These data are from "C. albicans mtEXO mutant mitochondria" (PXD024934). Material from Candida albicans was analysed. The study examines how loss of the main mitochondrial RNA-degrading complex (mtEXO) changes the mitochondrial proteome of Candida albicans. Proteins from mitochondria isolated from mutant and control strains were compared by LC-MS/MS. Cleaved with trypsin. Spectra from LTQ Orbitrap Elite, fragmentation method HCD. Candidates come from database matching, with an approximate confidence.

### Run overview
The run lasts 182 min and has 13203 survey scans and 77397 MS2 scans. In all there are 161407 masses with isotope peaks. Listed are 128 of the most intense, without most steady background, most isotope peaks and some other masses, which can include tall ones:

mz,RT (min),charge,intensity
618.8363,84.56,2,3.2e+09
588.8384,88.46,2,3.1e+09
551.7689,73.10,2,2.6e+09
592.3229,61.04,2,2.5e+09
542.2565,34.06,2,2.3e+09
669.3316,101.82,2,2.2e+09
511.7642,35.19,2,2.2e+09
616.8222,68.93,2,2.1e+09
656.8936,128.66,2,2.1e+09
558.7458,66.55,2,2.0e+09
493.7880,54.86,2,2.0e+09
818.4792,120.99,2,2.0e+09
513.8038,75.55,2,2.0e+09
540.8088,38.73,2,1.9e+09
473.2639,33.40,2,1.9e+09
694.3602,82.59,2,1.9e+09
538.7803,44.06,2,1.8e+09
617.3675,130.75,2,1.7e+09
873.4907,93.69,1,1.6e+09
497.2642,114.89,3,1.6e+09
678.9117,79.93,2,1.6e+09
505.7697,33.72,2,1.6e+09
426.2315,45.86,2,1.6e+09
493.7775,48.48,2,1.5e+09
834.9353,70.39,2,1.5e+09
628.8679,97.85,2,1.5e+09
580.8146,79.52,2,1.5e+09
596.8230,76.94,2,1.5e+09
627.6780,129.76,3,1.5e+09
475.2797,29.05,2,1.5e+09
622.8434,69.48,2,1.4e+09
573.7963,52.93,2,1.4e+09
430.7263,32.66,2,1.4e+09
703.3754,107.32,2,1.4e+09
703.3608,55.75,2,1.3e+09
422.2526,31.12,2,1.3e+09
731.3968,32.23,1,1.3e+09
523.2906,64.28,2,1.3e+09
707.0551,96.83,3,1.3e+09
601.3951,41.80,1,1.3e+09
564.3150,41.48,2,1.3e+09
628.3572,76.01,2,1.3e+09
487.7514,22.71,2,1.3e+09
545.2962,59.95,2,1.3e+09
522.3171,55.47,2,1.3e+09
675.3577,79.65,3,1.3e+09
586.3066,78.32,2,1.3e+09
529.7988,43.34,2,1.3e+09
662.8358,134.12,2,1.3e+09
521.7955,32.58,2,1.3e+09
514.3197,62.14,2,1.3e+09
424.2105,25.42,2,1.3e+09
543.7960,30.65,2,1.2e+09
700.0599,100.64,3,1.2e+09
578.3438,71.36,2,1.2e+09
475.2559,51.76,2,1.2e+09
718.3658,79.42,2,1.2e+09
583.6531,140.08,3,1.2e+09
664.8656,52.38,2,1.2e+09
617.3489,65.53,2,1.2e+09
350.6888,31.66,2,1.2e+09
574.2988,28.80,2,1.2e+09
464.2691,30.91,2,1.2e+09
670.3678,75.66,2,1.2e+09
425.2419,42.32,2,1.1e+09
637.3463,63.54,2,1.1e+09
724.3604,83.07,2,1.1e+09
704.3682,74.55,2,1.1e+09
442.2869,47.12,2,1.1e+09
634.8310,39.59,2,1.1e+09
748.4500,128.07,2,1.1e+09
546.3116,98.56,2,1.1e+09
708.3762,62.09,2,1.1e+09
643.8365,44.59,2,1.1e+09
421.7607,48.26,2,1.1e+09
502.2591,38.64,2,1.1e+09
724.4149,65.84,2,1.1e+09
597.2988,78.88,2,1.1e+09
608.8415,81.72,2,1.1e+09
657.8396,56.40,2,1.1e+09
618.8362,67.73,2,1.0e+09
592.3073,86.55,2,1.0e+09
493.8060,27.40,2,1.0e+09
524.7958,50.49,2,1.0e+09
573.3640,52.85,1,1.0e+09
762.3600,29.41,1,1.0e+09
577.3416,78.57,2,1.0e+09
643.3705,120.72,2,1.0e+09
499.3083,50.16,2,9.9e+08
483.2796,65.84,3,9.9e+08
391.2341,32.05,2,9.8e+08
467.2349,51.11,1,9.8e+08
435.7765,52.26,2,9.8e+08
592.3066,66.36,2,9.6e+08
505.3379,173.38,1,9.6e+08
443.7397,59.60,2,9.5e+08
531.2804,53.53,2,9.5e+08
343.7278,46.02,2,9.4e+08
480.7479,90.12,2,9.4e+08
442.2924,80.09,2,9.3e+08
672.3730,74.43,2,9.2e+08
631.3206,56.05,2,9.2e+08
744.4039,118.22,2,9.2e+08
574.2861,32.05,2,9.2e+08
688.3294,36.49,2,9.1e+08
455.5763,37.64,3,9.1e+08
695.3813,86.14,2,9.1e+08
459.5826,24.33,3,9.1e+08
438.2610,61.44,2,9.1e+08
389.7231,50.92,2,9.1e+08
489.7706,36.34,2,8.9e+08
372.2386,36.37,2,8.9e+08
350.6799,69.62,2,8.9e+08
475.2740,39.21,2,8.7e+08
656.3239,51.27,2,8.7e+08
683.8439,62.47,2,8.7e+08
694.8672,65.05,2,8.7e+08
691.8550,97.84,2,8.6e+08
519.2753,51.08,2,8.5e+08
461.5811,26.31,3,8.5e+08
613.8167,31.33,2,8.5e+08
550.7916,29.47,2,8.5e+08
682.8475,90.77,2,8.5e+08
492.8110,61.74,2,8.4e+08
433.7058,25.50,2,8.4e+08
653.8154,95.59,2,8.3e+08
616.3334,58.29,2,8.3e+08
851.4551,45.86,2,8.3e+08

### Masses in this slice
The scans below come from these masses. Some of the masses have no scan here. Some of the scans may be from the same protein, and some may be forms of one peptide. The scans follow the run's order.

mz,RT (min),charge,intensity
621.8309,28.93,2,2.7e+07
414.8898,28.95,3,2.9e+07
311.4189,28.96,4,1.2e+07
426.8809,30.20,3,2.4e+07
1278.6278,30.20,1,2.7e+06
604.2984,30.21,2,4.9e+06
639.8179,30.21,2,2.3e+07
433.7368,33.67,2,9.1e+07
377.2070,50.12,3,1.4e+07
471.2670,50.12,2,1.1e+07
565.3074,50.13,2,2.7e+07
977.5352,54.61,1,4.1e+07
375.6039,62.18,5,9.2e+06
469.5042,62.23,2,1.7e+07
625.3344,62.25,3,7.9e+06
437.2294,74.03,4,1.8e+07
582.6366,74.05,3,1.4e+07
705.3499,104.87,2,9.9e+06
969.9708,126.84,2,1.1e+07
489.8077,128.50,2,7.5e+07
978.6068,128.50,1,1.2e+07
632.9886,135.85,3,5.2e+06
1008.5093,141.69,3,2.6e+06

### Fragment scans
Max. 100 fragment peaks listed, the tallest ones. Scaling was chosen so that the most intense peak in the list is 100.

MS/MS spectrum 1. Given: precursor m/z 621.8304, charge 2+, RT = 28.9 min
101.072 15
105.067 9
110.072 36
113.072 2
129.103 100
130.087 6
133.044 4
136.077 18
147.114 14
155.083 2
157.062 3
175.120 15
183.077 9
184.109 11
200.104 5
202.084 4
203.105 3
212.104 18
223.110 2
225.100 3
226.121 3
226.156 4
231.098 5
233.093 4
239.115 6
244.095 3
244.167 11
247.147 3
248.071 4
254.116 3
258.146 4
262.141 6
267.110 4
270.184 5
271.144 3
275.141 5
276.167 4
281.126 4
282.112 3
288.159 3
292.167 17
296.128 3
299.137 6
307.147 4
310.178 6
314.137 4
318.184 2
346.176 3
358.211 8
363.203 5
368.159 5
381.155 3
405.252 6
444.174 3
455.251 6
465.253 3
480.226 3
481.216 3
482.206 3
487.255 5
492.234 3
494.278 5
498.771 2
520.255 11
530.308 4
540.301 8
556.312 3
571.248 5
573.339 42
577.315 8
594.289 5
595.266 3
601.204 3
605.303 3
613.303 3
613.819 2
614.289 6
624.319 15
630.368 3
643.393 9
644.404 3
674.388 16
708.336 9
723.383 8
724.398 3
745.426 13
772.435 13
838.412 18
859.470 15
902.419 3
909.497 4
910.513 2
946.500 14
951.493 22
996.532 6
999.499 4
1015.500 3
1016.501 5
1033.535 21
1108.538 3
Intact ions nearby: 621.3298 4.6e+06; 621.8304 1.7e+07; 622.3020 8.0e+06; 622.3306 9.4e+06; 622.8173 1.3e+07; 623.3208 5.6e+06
Peak identities: y1 +K at 147.11, y2 +P at 244.17, y3 +N at 358.21, y4 +E at 487.26, y5 +H at 624.32, y6 +V at 723.38, y7 +D at 838.41, y8 +I at 951.49, y9++ +K at 540.30, b2 +YK at 292.17, b3 +I at 405.25, b5++ +DV at 310.18, b8 +HEN at 999.50, y1-H2O at 129.10, y1-NH3 at 130.09, y2-H2O at 226.16, b2-NH3 at 275.14, internal HEN at 381.16, internal VHEN at 480.23, imm. H at 110.07, imm. Y at 136.08
Proposed sequence: YKIDVHENPK (prob. 0.99)
Looks chimeric with: SC(cam)SHELQNLR, 2+, precursor 622.30. Ions: y1 at 175.12, b2 at 248.07, y4 at 530.31, b5 at 601.20, y5 at 643.39, y6 at 772.44, y7 at 909.50, y8 at 996.53

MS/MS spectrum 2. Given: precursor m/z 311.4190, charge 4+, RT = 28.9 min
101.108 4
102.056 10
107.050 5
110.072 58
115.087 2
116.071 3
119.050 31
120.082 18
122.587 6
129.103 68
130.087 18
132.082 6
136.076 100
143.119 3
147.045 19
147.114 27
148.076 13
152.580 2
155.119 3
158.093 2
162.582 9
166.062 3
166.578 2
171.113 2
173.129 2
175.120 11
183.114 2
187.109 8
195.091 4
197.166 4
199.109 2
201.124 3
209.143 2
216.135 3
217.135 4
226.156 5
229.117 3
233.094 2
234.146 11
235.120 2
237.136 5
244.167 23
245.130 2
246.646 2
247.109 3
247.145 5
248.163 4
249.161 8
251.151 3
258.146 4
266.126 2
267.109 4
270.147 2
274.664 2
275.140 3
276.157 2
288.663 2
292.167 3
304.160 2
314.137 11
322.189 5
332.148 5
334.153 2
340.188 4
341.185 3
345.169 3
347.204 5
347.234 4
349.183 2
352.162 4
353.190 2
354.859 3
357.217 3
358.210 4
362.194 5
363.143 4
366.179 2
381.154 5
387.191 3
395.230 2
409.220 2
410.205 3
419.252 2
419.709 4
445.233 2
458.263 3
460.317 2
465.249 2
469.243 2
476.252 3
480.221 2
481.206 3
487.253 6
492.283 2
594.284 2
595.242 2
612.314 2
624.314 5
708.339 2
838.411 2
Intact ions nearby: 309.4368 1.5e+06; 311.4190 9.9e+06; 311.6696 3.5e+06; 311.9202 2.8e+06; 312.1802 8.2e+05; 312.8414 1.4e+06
Same neutral mass as scan 1, in a different charge state and at about the same time. Shared peaks include scan 1's b2, y1, y2, y3, y4, y5 and y7.
Peak identities: y1 +K at 147.11, y2 +P at 244.17, y2++ at 122.59, y3 +N at 358.21, y4 +E at 487.25, y5 +H at 624.31, y6++ +V at 362.19, y7 +D at 838.41, y7++ at 419.71, y8++ +I at 476.25, b2 +YK at 292.17, y1-H2O at 129.10, y1-NH3 at 130.09, y2-H2O at 226.16, y3-NH3 at 341.19, y4-H2O at 469.24, y6-H2O++ at 353.19, b2-NH3 at 275.14, internal ID-CO at 201.12, internal ID at 229.12, internal VH at 237.14, internal HE at 267.11, internal DVH at 352.16, internal KID at 357.22, internal HEN-H2O at 363.14, internal VHE at 366.18, internal HEN at 381.15, internal IDVH at 465.25, internal VHEN at 480.22, internal DVHE at 481.21, imm. K at 101.11, imm. E at 102.06, imm. H at 110.07, imm. Y at 136.08
Proposed sequence: YKIDVHENPK (prob. 0.99)

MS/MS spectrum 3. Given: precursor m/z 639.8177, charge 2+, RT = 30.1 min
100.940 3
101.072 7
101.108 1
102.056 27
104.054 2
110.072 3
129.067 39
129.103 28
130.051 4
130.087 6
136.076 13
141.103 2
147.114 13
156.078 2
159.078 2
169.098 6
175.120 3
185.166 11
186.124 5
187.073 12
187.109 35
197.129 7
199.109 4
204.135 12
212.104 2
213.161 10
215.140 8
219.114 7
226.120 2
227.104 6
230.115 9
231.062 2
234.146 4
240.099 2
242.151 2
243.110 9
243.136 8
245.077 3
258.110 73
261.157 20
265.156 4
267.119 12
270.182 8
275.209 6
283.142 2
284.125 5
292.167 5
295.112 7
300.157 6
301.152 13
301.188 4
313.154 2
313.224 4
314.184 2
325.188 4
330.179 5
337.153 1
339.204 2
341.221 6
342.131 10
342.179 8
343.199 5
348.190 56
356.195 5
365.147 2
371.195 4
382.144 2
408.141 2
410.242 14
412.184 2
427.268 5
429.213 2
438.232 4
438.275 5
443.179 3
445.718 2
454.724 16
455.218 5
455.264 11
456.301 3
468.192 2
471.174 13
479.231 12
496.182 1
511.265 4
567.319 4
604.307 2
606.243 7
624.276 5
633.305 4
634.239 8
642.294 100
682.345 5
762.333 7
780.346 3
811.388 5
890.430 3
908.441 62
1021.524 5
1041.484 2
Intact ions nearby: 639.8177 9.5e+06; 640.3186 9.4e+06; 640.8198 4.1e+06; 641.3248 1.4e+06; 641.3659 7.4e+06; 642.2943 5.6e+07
Peak identities: y1 +K at 147.11, y2 +K at 275.21, y3 +Y at 438.28, y4 +E at 567.32, y5 +D at 682.35, y6 +E at 811.39, y7 +P at 908.44, y7++ at 454.72, y8 +L at 1021.52, y8++ at 511.27, b2 +AG at 129.07, b3 +E at 258.11, b4 +L at 371.20, y1-H2O at 129.10, y1-NH3 at 130.09, y7-H2O at 890.43, y7-H2O++ at 445.72, b3-H2O at 240.10, a2 at 101.07, a3 at 230.12, a4 at 343.20, internal GEL at 300.16, internal PED at 342.13, internal DEY at 408.14, internal LPED at 455.22, internal PEDE at 471.17, internal PEDEY at 634.24, internal PEDEYK at 762.33, imm. K at 101.11, imm. E at 102.06, imm. Y at 136.08
Proposed sequence: AGELPEDEYKK (prob. 0.99)

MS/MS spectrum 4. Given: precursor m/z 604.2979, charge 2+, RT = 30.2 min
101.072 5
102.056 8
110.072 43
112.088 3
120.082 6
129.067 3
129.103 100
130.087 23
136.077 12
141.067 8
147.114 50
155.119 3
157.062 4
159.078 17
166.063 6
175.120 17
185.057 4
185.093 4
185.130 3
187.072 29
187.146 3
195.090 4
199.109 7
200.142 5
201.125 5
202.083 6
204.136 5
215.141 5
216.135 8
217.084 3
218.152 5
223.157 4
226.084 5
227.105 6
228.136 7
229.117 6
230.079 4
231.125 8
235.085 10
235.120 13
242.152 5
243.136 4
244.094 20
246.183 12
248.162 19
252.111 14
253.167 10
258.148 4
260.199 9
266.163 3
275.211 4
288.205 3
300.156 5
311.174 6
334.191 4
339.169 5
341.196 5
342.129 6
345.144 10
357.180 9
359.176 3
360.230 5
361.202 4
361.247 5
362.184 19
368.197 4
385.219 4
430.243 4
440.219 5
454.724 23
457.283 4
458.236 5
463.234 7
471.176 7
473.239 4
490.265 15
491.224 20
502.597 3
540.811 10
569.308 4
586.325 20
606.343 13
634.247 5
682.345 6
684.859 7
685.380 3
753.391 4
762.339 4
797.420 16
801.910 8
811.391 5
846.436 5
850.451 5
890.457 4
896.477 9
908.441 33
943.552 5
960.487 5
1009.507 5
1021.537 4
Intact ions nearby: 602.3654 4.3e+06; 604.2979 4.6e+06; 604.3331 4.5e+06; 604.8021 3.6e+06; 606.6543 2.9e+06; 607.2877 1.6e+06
Against scan 3, this peptide measures about 71.04 Da lighter. The two peak together, so the shorter may have broken off the longer in the ion source. Recurring here: that scan's y1, y2, y5, y6, y7 and y7++. Shifted by that mass: that scan's b3 to 187.07 (b2 here), b4 to 300.16 (b3 here).
Peak identities: y1 +K at 147.11, y2 +K at 275.21, y5 +DEY at 682.35, y6 +E at 811.39, y7 +P at 908.44, y7++ at 454.72, b2 +GE at 187.07, b3 +L at 300.16, y1-H2O at 129.10, y1-NH3 at 130.09, a2 at 159.08, internal PED at 342.13, internal PEDE at 471.18, internal PEDEYK at 762.34, imm. E at 102.06, imm. Y at 136.08
Proposed sequence: GELPEDEYKK (prob. 0.99)

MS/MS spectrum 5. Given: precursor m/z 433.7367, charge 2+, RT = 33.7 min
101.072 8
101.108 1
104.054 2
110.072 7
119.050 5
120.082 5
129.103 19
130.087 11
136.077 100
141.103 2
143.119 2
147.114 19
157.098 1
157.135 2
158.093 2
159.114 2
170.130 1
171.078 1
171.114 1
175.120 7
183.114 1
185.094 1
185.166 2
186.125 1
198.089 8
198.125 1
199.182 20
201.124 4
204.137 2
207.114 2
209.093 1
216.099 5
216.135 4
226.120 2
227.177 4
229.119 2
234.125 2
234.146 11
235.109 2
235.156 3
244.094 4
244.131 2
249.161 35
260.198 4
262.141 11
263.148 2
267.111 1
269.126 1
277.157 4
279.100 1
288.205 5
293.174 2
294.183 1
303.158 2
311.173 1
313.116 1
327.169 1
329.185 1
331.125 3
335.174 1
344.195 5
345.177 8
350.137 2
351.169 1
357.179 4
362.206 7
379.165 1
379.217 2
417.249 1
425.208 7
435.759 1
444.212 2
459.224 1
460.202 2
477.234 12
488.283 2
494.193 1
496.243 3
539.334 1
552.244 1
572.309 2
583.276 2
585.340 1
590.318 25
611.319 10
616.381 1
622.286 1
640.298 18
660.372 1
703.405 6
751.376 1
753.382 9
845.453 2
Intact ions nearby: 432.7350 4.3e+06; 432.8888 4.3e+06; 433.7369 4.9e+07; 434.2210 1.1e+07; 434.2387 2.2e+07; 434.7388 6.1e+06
Peak identities: y1 +K at 147.11, y2 +D at 262.14, y3 +Y at 425.21, y4 +A at 496.24, y5 +S at 583.28, y6 +G at 640.30, y7 +L at 753.38, b2 +IL at 227.18, y1-H2O at 129.10, y1-NH3 at 130.09, y2-H2O at 244.13, y6-H2O at 622.29, a2 at 199.18, internal LG-CO at 143.12, internal LG at 171.11, internal GSA-H2O at 198.09, internal AY-CO at 207.11, internal GSA at 216.10, internal AY at 235.11, internal YD at 279.10, internal LGSA at 329.19, internal AYD at 350.14, internal GSAY at 379.17, imm. K at 101.11, imm. Y at 136.08
Proposed sequence: ILGSAYDK (prob. 0.98)
Looks chimeric with: YIIDQSK, 2+, precursor 433.73. Ions: y2 at 234.15, b2 at 277.16, y3 at 362.21, y4 at 477.23, y5 at 590.32, y6 at 703.41

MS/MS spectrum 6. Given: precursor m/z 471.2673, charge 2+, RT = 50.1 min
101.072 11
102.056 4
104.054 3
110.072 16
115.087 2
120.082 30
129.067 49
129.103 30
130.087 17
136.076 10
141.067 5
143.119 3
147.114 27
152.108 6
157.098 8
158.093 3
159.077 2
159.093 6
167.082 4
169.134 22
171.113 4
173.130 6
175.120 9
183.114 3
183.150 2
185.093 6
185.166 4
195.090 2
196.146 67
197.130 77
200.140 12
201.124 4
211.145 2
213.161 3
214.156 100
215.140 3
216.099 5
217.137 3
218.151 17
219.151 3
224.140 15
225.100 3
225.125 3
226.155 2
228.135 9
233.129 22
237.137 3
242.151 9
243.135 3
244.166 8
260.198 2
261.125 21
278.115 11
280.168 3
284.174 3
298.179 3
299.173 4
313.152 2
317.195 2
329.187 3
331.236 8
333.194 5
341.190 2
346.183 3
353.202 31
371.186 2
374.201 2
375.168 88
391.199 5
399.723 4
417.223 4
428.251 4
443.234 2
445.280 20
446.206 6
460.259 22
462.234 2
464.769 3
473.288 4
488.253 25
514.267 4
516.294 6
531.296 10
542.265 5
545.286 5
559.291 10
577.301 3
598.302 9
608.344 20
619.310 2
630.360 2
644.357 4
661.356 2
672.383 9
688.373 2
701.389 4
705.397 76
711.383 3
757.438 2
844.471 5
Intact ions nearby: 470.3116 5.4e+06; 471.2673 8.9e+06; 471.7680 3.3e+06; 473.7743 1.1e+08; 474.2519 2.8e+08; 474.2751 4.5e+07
Peak identities: y1 +K at 147.11, y2 +H at 284.17, y5 +GFG at 545.29, y6 +V at 644.36, y7 +L at 757.44, y8 +S at 844.47, b2 +PS at 185.09, b3 +L at 298.18, y1-H2O at 129.10, y1-NH3 at 130.09, b2-H2O at 167.08, b3-H2O at 280.17, a2 at 157.10, imm. H at 110.07, imm. F at 120.08
Proposed sequence: PSLVGFGHK (prob. 0.90)

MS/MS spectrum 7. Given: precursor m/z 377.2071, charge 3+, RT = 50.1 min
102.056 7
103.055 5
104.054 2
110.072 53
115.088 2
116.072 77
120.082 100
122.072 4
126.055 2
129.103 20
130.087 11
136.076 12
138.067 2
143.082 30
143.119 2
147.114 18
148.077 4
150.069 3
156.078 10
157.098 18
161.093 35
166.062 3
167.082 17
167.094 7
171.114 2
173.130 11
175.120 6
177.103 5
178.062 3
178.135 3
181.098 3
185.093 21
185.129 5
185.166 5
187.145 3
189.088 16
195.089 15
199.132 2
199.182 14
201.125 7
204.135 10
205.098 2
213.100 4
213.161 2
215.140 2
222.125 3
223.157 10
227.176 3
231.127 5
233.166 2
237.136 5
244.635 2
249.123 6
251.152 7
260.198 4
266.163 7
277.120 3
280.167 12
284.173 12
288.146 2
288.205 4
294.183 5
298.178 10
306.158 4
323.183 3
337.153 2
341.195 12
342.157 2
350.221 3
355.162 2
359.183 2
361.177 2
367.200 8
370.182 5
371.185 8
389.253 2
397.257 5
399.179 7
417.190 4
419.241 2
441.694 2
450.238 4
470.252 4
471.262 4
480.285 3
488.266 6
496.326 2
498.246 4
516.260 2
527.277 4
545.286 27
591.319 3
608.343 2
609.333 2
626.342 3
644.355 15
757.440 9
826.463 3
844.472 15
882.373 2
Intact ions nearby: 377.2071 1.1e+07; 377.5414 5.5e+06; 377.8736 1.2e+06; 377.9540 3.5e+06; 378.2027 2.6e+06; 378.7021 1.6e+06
Relative to scan 6, the neutral mass is about 188.08 Da heavier. The two peak together, so the shorter may have broken off the longer in the ion source. The peaks in common include that scan's y1, y2, y5, y6, y7 and y8.
Peak identities: y1 +K at 147.11, y2 +H at 284.17, y3 +G at 341.20, y4 +F at 488.27, y4++ at 244.64, y5 +G at 545.29, y6 +V at 644.36, y7 +L at 757.44, y8 +S at 844.47, y9++ +P at 471.26, b2 +ST at 189.09, y1-H2O at 129.10, y1-NH3 at 130.09, y2-H2O at 266.16, y3-H2O at 323.18, y4-H2O at 470.25, y8-H2O at 826.46, b4-H2O at 355.16, a2 at 161.09, internal PSL-H2O at 280.17, internal PSL at 298.18, internal FGH at 342.16, internal GFGH at 399.18, imm. H at 110.07, imm. F at 120.08
Proposed sequence: STPSLVGFGHK (prob. 0.99)

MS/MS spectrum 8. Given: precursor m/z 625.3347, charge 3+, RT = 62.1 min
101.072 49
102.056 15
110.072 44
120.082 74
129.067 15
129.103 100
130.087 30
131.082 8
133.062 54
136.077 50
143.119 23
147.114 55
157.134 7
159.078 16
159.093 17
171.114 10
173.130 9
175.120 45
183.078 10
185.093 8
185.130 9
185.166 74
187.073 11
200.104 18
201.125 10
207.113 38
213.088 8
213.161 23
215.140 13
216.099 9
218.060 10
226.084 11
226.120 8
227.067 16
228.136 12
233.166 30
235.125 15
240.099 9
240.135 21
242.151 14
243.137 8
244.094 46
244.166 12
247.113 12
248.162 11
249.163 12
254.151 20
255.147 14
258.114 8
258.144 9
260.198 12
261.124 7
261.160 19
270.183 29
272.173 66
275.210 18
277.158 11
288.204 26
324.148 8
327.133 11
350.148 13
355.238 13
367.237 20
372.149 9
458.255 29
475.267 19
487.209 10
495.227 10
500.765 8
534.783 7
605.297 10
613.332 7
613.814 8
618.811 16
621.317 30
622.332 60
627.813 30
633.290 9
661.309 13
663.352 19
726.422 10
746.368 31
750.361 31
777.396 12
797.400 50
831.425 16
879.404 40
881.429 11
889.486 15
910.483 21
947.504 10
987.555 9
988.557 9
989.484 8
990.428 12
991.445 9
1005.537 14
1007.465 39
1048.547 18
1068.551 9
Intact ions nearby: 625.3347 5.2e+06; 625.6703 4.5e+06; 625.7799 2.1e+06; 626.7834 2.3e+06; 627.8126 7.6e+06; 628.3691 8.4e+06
Peak identities: y1 +K at 147.11, y2 +K at 275.21, y8 at 1005.54, y12++ at 746.37, y14++ +GL at 831.43, b2 +IV at 213.16, b3 +G at 270.18, y1-H2O at 129.10, y1-NH3 at 130.09, a2 at 185.17, imm. E at 102.06, imm. H at 110.07, imm. F at 120.08
Proposed sequence: IVGLPHDHPDFEIEKK (prob. 0.90)
Looks chimeric with: DQQEEYWPR, 2+, precursor 625.78. Ions: y1 at 175.12, b2 at 244.09, y2 at 272.17, y3 at 458.26, y4 at 621.32, y5 at 750.36, y6 at 879.40, y7 at 1007.47

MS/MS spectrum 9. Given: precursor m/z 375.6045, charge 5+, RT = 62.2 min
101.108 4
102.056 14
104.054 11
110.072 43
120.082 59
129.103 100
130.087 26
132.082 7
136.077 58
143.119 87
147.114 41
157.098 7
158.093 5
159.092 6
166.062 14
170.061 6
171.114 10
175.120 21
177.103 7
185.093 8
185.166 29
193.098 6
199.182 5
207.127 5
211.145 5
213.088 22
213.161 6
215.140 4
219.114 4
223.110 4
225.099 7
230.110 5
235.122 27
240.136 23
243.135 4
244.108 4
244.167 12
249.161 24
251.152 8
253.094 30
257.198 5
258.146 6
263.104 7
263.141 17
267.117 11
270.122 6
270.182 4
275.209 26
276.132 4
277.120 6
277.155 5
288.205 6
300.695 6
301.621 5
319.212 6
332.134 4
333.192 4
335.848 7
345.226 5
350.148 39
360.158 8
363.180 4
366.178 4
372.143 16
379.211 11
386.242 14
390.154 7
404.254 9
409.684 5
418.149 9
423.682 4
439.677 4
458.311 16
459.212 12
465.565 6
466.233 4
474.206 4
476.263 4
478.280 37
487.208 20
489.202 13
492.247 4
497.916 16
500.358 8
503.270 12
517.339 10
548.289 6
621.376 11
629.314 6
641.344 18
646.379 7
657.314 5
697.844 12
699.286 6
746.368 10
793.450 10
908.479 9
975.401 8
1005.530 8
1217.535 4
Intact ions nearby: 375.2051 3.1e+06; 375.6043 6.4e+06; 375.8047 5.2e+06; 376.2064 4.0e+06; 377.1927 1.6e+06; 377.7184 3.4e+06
The same neutral mass as scan 8, at another charge and at about the same time. Shared peaks include that scan's b2, b3, y1, y2, y8 and y12++.
Peak identities: y1 +K at 147.11, y2 +K at 275.21, y3 +E at 404.25, y4 +I at 517.34, y5 +E at 646.38, y6 +F at 793.45, y7 +D at 908.48, y8 +P at 1005.53, y8++ at 503.27, y8+++ at 335.85, y10++ +DH at 629.31, y11++ +H at 697.84, y11+++ at 465.57, y12++ +P at 746.37, y12+++ at 497.92, b2 +IV at 213.16, b3 +G at 270.18, y1-H2O at 129.10, y1-NH3 at 130.09, y2-H2O at 257.20, y3-H2O at 386.24, a2 at 185.17, internal PHD at 350.15, internal PDF at 360.16, internal HDH at 390.15, internal PHDH at 487.21, internal PDFE at 489.20, internal PHDHPD at 699.29, imm. K at 101.11, imm. E at 102.06, imm. H at 110.07, imm. F at 120.08
Proposed sequence: IVGLPHDHPDFEIEKK (prob. 0.99)

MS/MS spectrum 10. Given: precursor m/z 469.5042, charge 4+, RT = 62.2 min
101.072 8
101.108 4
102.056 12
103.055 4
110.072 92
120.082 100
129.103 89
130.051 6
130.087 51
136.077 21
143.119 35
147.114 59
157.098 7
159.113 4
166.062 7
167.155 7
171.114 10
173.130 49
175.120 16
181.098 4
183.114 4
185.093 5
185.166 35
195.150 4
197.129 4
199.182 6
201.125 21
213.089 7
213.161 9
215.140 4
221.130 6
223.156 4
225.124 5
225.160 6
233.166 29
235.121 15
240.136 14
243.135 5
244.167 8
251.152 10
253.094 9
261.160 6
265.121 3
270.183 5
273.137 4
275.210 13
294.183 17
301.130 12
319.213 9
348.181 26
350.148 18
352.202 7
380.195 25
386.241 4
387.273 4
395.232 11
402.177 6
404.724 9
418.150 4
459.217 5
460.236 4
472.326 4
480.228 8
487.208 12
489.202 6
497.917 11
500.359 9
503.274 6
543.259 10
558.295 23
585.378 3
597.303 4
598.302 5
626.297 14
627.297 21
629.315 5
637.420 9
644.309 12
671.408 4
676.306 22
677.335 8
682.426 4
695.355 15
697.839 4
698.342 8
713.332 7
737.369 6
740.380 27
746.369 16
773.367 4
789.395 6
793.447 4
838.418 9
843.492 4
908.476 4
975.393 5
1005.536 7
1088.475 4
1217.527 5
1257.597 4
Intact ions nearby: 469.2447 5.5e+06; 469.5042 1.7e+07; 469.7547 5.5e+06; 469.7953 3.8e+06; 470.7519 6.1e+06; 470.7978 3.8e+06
Peak identities: y1 +K at 147.11, y2 +K at 275.21, y6 at 793.45, y7 +D at 908.48, y8 +P at 1005.54, y8++ at 503.27, y10++ +DH at 629.32, y11++ +H at 697.84, y12++ +P at 746.37, y12+++ at 497.92, b2 +IV at 213.16, b3 +G at 270.18, y1-H2O at 129.10, y1-NH3 at 130.09, y3-H2O at 386.24, y12-H2O++ at 737.37, b2-H2O at 195.15, a2 at 185.17, internal PHD at 350.15, internal PHDH at 487.21, internal PDFE at 489.20, imm. K at 101.11, imm. E at 102.06, imm. H at 110.07, imm. F at 120.08, y11++ isotope at 698.34
Proposed sequence: IVGLPHDHPDFEIEKK at M+1 (prob. 0.99)

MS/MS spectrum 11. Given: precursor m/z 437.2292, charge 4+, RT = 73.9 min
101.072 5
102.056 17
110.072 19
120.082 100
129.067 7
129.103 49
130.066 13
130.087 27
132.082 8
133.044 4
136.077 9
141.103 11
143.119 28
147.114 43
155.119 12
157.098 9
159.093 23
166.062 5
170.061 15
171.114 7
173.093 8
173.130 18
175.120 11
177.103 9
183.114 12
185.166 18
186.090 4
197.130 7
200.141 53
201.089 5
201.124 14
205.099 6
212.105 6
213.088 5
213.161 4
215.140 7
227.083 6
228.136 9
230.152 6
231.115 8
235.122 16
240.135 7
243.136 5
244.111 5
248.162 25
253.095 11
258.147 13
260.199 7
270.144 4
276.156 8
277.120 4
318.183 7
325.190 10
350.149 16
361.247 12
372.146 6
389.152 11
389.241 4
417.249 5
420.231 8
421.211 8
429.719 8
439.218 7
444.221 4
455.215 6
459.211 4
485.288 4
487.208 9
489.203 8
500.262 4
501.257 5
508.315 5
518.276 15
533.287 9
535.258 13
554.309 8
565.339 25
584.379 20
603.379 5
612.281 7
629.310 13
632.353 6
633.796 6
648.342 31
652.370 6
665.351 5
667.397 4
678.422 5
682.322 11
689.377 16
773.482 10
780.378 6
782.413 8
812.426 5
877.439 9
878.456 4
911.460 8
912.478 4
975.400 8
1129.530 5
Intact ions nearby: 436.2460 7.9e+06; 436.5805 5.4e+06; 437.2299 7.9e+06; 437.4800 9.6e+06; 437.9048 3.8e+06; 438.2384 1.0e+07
Compared with scan 8, this peptide measures about 128.09 Da lighter. The peaks in common include scan 8's b2 and y1. Moved by the same mass, divided by the ion's charge: that scan's y8 to 877.44 (y7 here), y12++ to 682.32 (y11++ here).
Peak identities: y1 +K at 147.11, y2 +E at 276.16, y3 +I at 389.24, y4 +E at 518.28, y5 +F at 665.35, y6 +D at 780.38, y7 +P at 877.44, y7++ at 439.22, y9 +DH at 1129.53, y10++ +H at 633.80, y11++ +P at 682.32, y11+++ at 455.22, b2 +IV at 213.16, y1-H2O at 129.10, y1-NH3 at 130.09, y2-H2O at 258.15, y2-NH3++ at 130.07, y4-NH3 at 501.26, a2 at 185.17, internal PHD at 350.15, internal PHDH at 487.21, internal PDFE at 489.20, imm. E at 102.06, imm. H at 110.07, imm. F at 120.08
Proposed sequence: IVGLPHDHPDFEIEK (prob. 0.99)
Looks chimeric with: KWEGQIGFITK, 3+, precursor 436.25. Ions: y2 at 248.16, y3 at 361.25, y4 at 508.32, y5 at 565.34, b5 at 629.31, y6 at 678.42

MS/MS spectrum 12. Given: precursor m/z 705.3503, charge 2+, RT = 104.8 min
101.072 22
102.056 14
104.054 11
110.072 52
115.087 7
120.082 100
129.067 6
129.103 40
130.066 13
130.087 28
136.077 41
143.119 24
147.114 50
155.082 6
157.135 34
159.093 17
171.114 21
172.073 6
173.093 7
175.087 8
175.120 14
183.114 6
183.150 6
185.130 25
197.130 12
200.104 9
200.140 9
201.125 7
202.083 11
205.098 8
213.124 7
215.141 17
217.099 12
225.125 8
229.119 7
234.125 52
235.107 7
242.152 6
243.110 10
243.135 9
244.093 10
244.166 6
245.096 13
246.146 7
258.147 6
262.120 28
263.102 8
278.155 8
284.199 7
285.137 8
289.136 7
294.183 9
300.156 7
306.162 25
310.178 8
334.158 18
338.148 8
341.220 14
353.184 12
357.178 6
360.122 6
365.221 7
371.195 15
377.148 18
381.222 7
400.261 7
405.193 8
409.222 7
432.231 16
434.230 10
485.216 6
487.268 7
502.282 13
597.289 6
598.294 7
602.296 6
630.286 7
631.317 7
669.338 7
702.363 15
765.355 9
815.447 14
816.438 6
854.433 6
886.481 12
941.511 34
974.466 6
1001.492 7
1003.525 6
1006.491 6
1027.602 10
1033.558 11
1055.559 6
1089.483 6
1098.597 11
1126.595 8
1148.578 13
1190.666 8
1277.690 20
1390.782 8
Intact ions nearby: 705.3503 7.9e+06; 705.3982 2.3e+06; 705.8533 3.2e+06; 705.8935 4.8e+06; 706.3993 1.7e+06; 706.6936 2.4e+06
Peak identities: y1 +K at 147.11, y3 +FA at 365.22, y4 +H at 502.28, y5 +E at 631.32, y6 +A at 702.36, y7 +I at 815.45, y8 +A at 886.48, y9 +F at 1033.56, y10 +D at 1148.58, b2 +NF at 262.12, b3 +D at 377.15, y1-H2O at 129.10, y1-NH3 at 130.09, y2-H2O at 200.14, y2-NH3 at 201.13, b2-NH3 at 245.10, b3-NH3 at 360.12, a2 at 234.13, internal AEH at 338.15, internal AEHF at 485.22, imm. E at 102.06, imm. H at 110.07, imm. F at 120.08
Proposed sequence: NFDFAIAEHFAK (prob. 0.99)

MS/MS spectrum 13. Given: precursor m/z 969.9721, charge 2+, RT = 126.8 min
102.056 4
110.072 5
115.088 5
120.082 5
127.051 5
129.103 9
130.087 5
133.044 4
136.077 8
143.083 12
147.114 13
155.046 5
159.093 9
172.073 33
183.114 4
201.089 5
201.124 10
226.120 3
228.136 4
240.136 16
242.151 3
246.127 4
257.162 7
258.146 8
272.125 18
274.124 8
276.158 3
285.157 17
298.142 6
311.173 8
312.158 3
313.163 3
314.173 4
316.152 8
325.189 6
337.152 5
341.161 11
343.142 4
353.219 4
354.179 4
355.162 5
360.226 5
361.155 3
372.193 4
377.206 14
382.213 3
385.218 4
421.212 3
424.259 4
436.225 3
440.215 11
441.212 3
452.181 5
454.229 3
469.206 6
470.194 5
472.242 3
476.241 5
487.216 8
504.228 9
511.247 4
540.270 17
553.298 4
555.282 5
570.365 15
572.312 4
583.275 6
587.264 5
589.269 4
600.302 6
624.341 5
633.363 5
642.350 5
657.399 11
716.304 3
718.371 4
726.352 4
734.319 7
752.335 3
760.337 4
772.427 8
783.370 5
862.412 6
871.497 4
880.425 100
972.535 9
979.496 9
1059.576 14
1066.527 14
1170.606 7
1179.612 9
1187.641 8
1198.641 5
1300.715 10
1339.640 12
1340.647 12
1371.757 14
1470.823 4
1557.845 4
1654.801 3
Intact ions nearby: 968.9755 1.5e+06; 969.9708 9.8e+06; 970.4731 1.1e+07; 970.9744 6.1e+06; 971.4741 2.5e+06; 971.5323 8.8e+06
Peak identities: y1 +K at 147.11, y2 +E at 276.16, y3 +T at 377.21, y4 +Y at 540.27, y5 +W at 726.35, y6 +G at 783.37, y7 +P at 880.43, y8 +V at 979.50, y9 +S at 1066.53, y10 +L at 1179.61, y11 +C(cam) at 1339.64, y14 +SDI at 1654.80, b2 +GN at 172.07, b3 +I at 285.16, b4 +S at 372.19, b5 +D at 487.22, b6 +I at 600.30, b7 +C(cam) at 760.34, y1-H2O at 129.10, y1-NH3 at 130.09, y2-H2O at 258.15, y7-H2O at 862.41, b2-NH3 at 155.05, b4-H2O at 354.18, b4-NH3 at 355.16, b5-H2O at 469.21, b5-NH3 at 470.19, b6-NH3 at 583.28, a3 at 257.16, internal IS-H2O at 183.11, internal IS at 201.12, internal NI at 228.14, internal IC(cam)-CO at 246.13, internal IC(cam) at 274.12, internal ISD-H2O at 298.14, internal ISD at 316.15, internal PGW at 341.16, internal C(cam)LS at 361.16, internal PGWY at 504.23, internal PGWYTE at 734.32, imm. E at 102.06, imm. C(cam) at 133.04, imm. Y at 136.08, imm. W at 159.09, y11 isotope at 1340.65
Proposed sequence: GNISDIC(cam)LSVPGWYTEK (prob. 0.99)

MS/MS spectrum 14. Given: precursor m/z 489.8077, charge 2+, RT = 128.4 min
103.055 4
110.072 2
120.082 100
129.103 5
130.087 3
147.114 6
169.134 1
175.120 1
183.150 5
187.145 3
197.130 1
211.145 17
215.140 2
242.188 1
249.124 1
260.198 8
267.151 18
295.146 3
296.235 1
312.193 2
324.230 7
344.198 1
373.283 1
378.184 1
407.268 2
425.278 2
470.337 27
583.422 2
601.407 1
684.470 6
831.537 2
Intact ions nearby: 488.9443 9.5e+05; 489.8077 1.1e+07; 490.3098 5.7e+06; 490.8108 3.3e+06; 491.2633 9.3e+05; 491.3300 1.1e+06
Peak identities: y1 +K at 147.11, y2 +I at 260.20, y3 +L at 373.28, y4 +P at 470.34, y5 +I at 583.42, y6 +T at 684.47, y7 +F at 831.54, b2 +FF at 295.15, y1-H2O at 129.10, y1-NH3 at 130.09, y2-H2O at 242.19, y7-H2O++ at 407.27, b3-H2O at 378.18, a2 at 267.15, internal IP-CO at 183.15, internal TI-CO at 187.15, internal TI-H2O at 197.13, internal IP at 211.15, internal TI at 215.14, internal FT at 249.12, internal TIP at 312.19, internal IPL at 324.23, internal TIPL at 425.28, imm. F at 120.08
Proposed sequence: FFTIPLIK (prob. 0.99)

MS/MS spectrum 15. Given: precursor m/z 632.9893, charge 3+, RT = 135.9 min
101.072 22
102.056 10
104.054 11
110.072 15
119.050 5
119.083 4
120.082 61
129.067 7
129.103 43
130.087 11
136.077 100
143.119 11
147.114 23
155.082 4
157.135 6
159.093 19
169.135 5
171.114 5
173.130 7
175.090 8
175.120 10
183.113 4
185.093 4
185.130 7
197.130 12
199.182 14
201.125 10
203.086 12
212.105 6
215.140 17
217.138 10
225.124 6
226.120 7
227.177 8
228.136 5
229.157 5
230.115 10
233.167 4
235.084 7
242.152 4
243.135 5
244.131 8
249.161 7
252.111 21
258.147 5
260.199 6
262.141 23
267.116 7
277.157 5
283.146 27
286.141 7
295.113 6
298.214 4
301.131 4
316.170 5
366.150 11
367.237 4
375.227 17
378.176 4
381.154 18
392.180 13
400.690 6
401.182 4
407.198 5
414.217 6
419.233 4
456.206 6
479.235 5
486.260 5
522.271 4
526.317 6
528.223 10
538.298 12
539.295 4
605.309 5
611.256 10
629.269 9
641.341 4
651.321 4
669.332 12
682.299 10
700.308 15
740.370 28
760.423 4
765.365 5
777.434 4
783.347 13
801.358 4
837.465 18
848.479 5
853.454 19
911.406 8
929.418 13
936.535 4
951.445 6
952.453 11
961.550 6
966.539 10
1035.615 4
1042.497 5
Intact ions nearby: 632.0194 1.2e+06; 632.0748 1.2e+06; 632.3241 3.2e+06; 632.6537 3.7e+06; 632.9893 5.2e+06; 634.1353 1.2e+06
Peak identities: y1 +K at 147.11, y2 +D at 262.14, y3 +L at 375.23, y5 +MY at 669.33, y6 +A at 740.37, y7 +L at 853.45, y8 +L at 966.54, b2 +NH at 252.11, b3 +E at 381.15, b4 +F at 528.22, b5 +T at 629.27, b6 +A at 700.31, b7 +T at 801.36, b7++ at 401.18, b8 +Q at 929.42, b9 +L at 1042.50, y1-H2O at 129.10, y1-NH3 at 130.09, y2-H2O at 244.13, y5-H2O at 651.32, y9-NH3++ at 539.30, b2-NH3 at 235.08, b5-H2O at 611.26, b6-H2O at 682.30, b7-H2O at 783.35, b7-H2O++ at 392.18, b8-H2O at 911.41, b8-H2O++ at 456.21, internal LA-CO at 157.14, internal AM-CO at 175.09, internal LA at 185.13, internal LL-CO at 199.18, internal AM at 203.09, internal TQ-H2O at 212.11, internal LL at 227.18, internal TQ at 230.12, internal QL at 242.15, internal YL-CO at 249.16, internal MY-CO at 267.12, internal YL at 277.16, internal MY at 295.11, internal LLA at 298.21, internal LAM at 316.17, internal AMY at 366.15, internal LAMY at 479.24, imm. Q at 101.07, imm. E at 102.06, imm. M at 104.05, imm. H at 110.07, imm. F at 120.08, imm. Y at 136.08
Proposed sequence: NHEFTATQLLAMYLDK at M+2 (prob. 0.99)

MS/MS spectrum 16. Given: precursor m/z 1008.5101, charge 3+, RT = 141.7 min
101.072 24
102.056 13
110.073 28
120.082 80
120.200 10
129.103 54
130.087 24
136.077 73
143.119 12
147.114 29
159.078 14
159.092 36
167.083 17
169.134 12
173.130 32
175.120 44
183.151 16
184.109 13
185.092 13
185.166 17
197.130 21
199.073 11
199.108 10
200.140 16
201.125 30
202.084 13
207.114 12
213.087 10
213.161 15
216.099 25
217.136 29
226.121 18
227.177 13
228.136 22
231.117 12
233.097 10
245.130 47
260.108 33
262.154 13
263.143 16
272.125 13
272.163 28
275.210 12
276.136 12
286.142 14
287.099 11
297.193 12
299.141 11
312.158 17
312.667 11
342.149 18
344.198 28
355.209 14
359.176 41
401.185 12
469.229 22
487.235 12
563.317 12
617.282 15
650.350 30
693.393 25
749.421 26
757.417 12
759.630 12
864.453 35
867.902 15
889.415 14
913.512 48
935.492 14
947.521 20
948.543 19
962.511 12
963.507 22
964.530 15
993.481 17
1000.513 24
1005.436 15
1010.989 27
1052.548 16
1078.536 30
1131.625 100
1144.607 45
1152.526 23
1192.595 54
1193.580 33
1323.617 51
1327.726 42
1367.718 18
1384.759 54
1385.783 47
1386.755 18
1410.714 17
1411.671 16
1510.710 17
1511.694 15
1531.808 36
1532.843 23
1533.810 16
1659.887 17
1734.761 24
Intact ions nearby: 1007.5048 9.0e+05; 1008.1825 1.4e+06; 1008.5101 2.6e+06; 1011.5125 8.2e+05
Peak identities: y1 +R at 175.12, y5 at 563.32, y6 +S at 650.35, y7 +V at 749.42, y8 +D at 864.45, y9 +V at 963.51, y10 +D at 1078.54, y11 +N at 1192.60, y12 +M at 1323.62, b9 at 913.51, b13 at 1384.76, b14++ +E at 757.42, y16-NH3++ at 867.90, b13-NH3 at 1367.72, internal LSA at 272.16, internal PFN at 359.18, imm. Q at 101.07, imm. E at 102.06, imm. F at 120.08
Proposed sequence: KVLSANTQAPFNIESVMNDVDVSSSLTR at M+1 (prob. 0.60) / KVLSANTQAPFNIESVMN(deam)DVDVSSSLTR (prob. 0.15) / KVLSANTQAPFN(deam)IESVMNDVDVSSSLTR (prob. 0.15)
The 1 Da shift has two readings: isotope or deamidation.

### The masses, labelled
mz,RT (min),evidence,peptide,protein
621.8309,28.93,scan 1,YKIDVHENPK,MSI3
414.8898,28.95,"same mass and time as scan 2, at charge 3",YKIDVHENPK,MSI3
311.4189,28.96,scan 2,YKIDVHENPK,MSI3
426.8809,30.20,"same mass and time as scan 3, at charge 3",AGELPEDEYKK,MSI3
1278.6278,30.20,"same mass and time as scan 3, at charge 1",AGELPEDEYKK,MSI3
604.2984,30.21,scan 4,GELPEDEYKK,MSI3
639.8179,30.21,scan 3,AGELPEDEYKK,MSI3
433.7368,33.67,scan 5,ILGSAYDK,MSI3
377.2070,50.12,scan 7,STPSLVGFGHK,MSI3
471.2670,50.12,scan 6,PSLVGFGHK,MSI3
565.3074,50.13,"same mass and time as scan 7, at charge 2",STPSLVGFGHK,MSI3
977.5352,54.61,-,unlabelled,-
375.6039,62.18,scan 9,IVGLPHDHPDFEIEKK,MSI3
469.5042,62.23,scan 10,IVGLPHDHPDFEIEKK at M+1,MSI3
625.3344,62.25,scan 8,IVGLPHDHPDFEIEKK,MSI3
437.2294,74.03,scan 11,IVGLPHDHPDFEIEK,MSI3
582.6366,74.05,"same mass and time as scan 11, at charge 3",IVGLPHDHPDFEIEK,MSI3
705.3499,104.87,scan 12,NFDFAIAEHFAK,MSI3
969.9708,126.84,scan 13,GNISDIC(cam)LSVPGWYTEK,MSI3
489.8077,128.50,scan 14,FFTIPLIK,MSI3
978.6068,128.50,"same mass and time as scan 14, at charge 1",FFTIPLIK,MSI3
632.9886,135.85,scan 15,NHEFTATQLLAMYLDK at M+2,MSI3
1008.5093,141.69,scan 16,KVLSANTQAPFNIESVMNDVDVSSSLTR at M+1 (uncertain),MSI3

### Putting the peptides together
- Scans 1, 2, 3, 4, 5, 6, 7, 8, 9, 10, 11, 12, 13, 14, 15 and 16: 13 peptides of Heat shock protein homolog SSE1 (MSI3, Q96VB9). These scans cover residues 35-45, 71-94, 111-126, 137-153, 188-198, 223-230, 236-247, 253-262 and 276-303 of its 701 residues.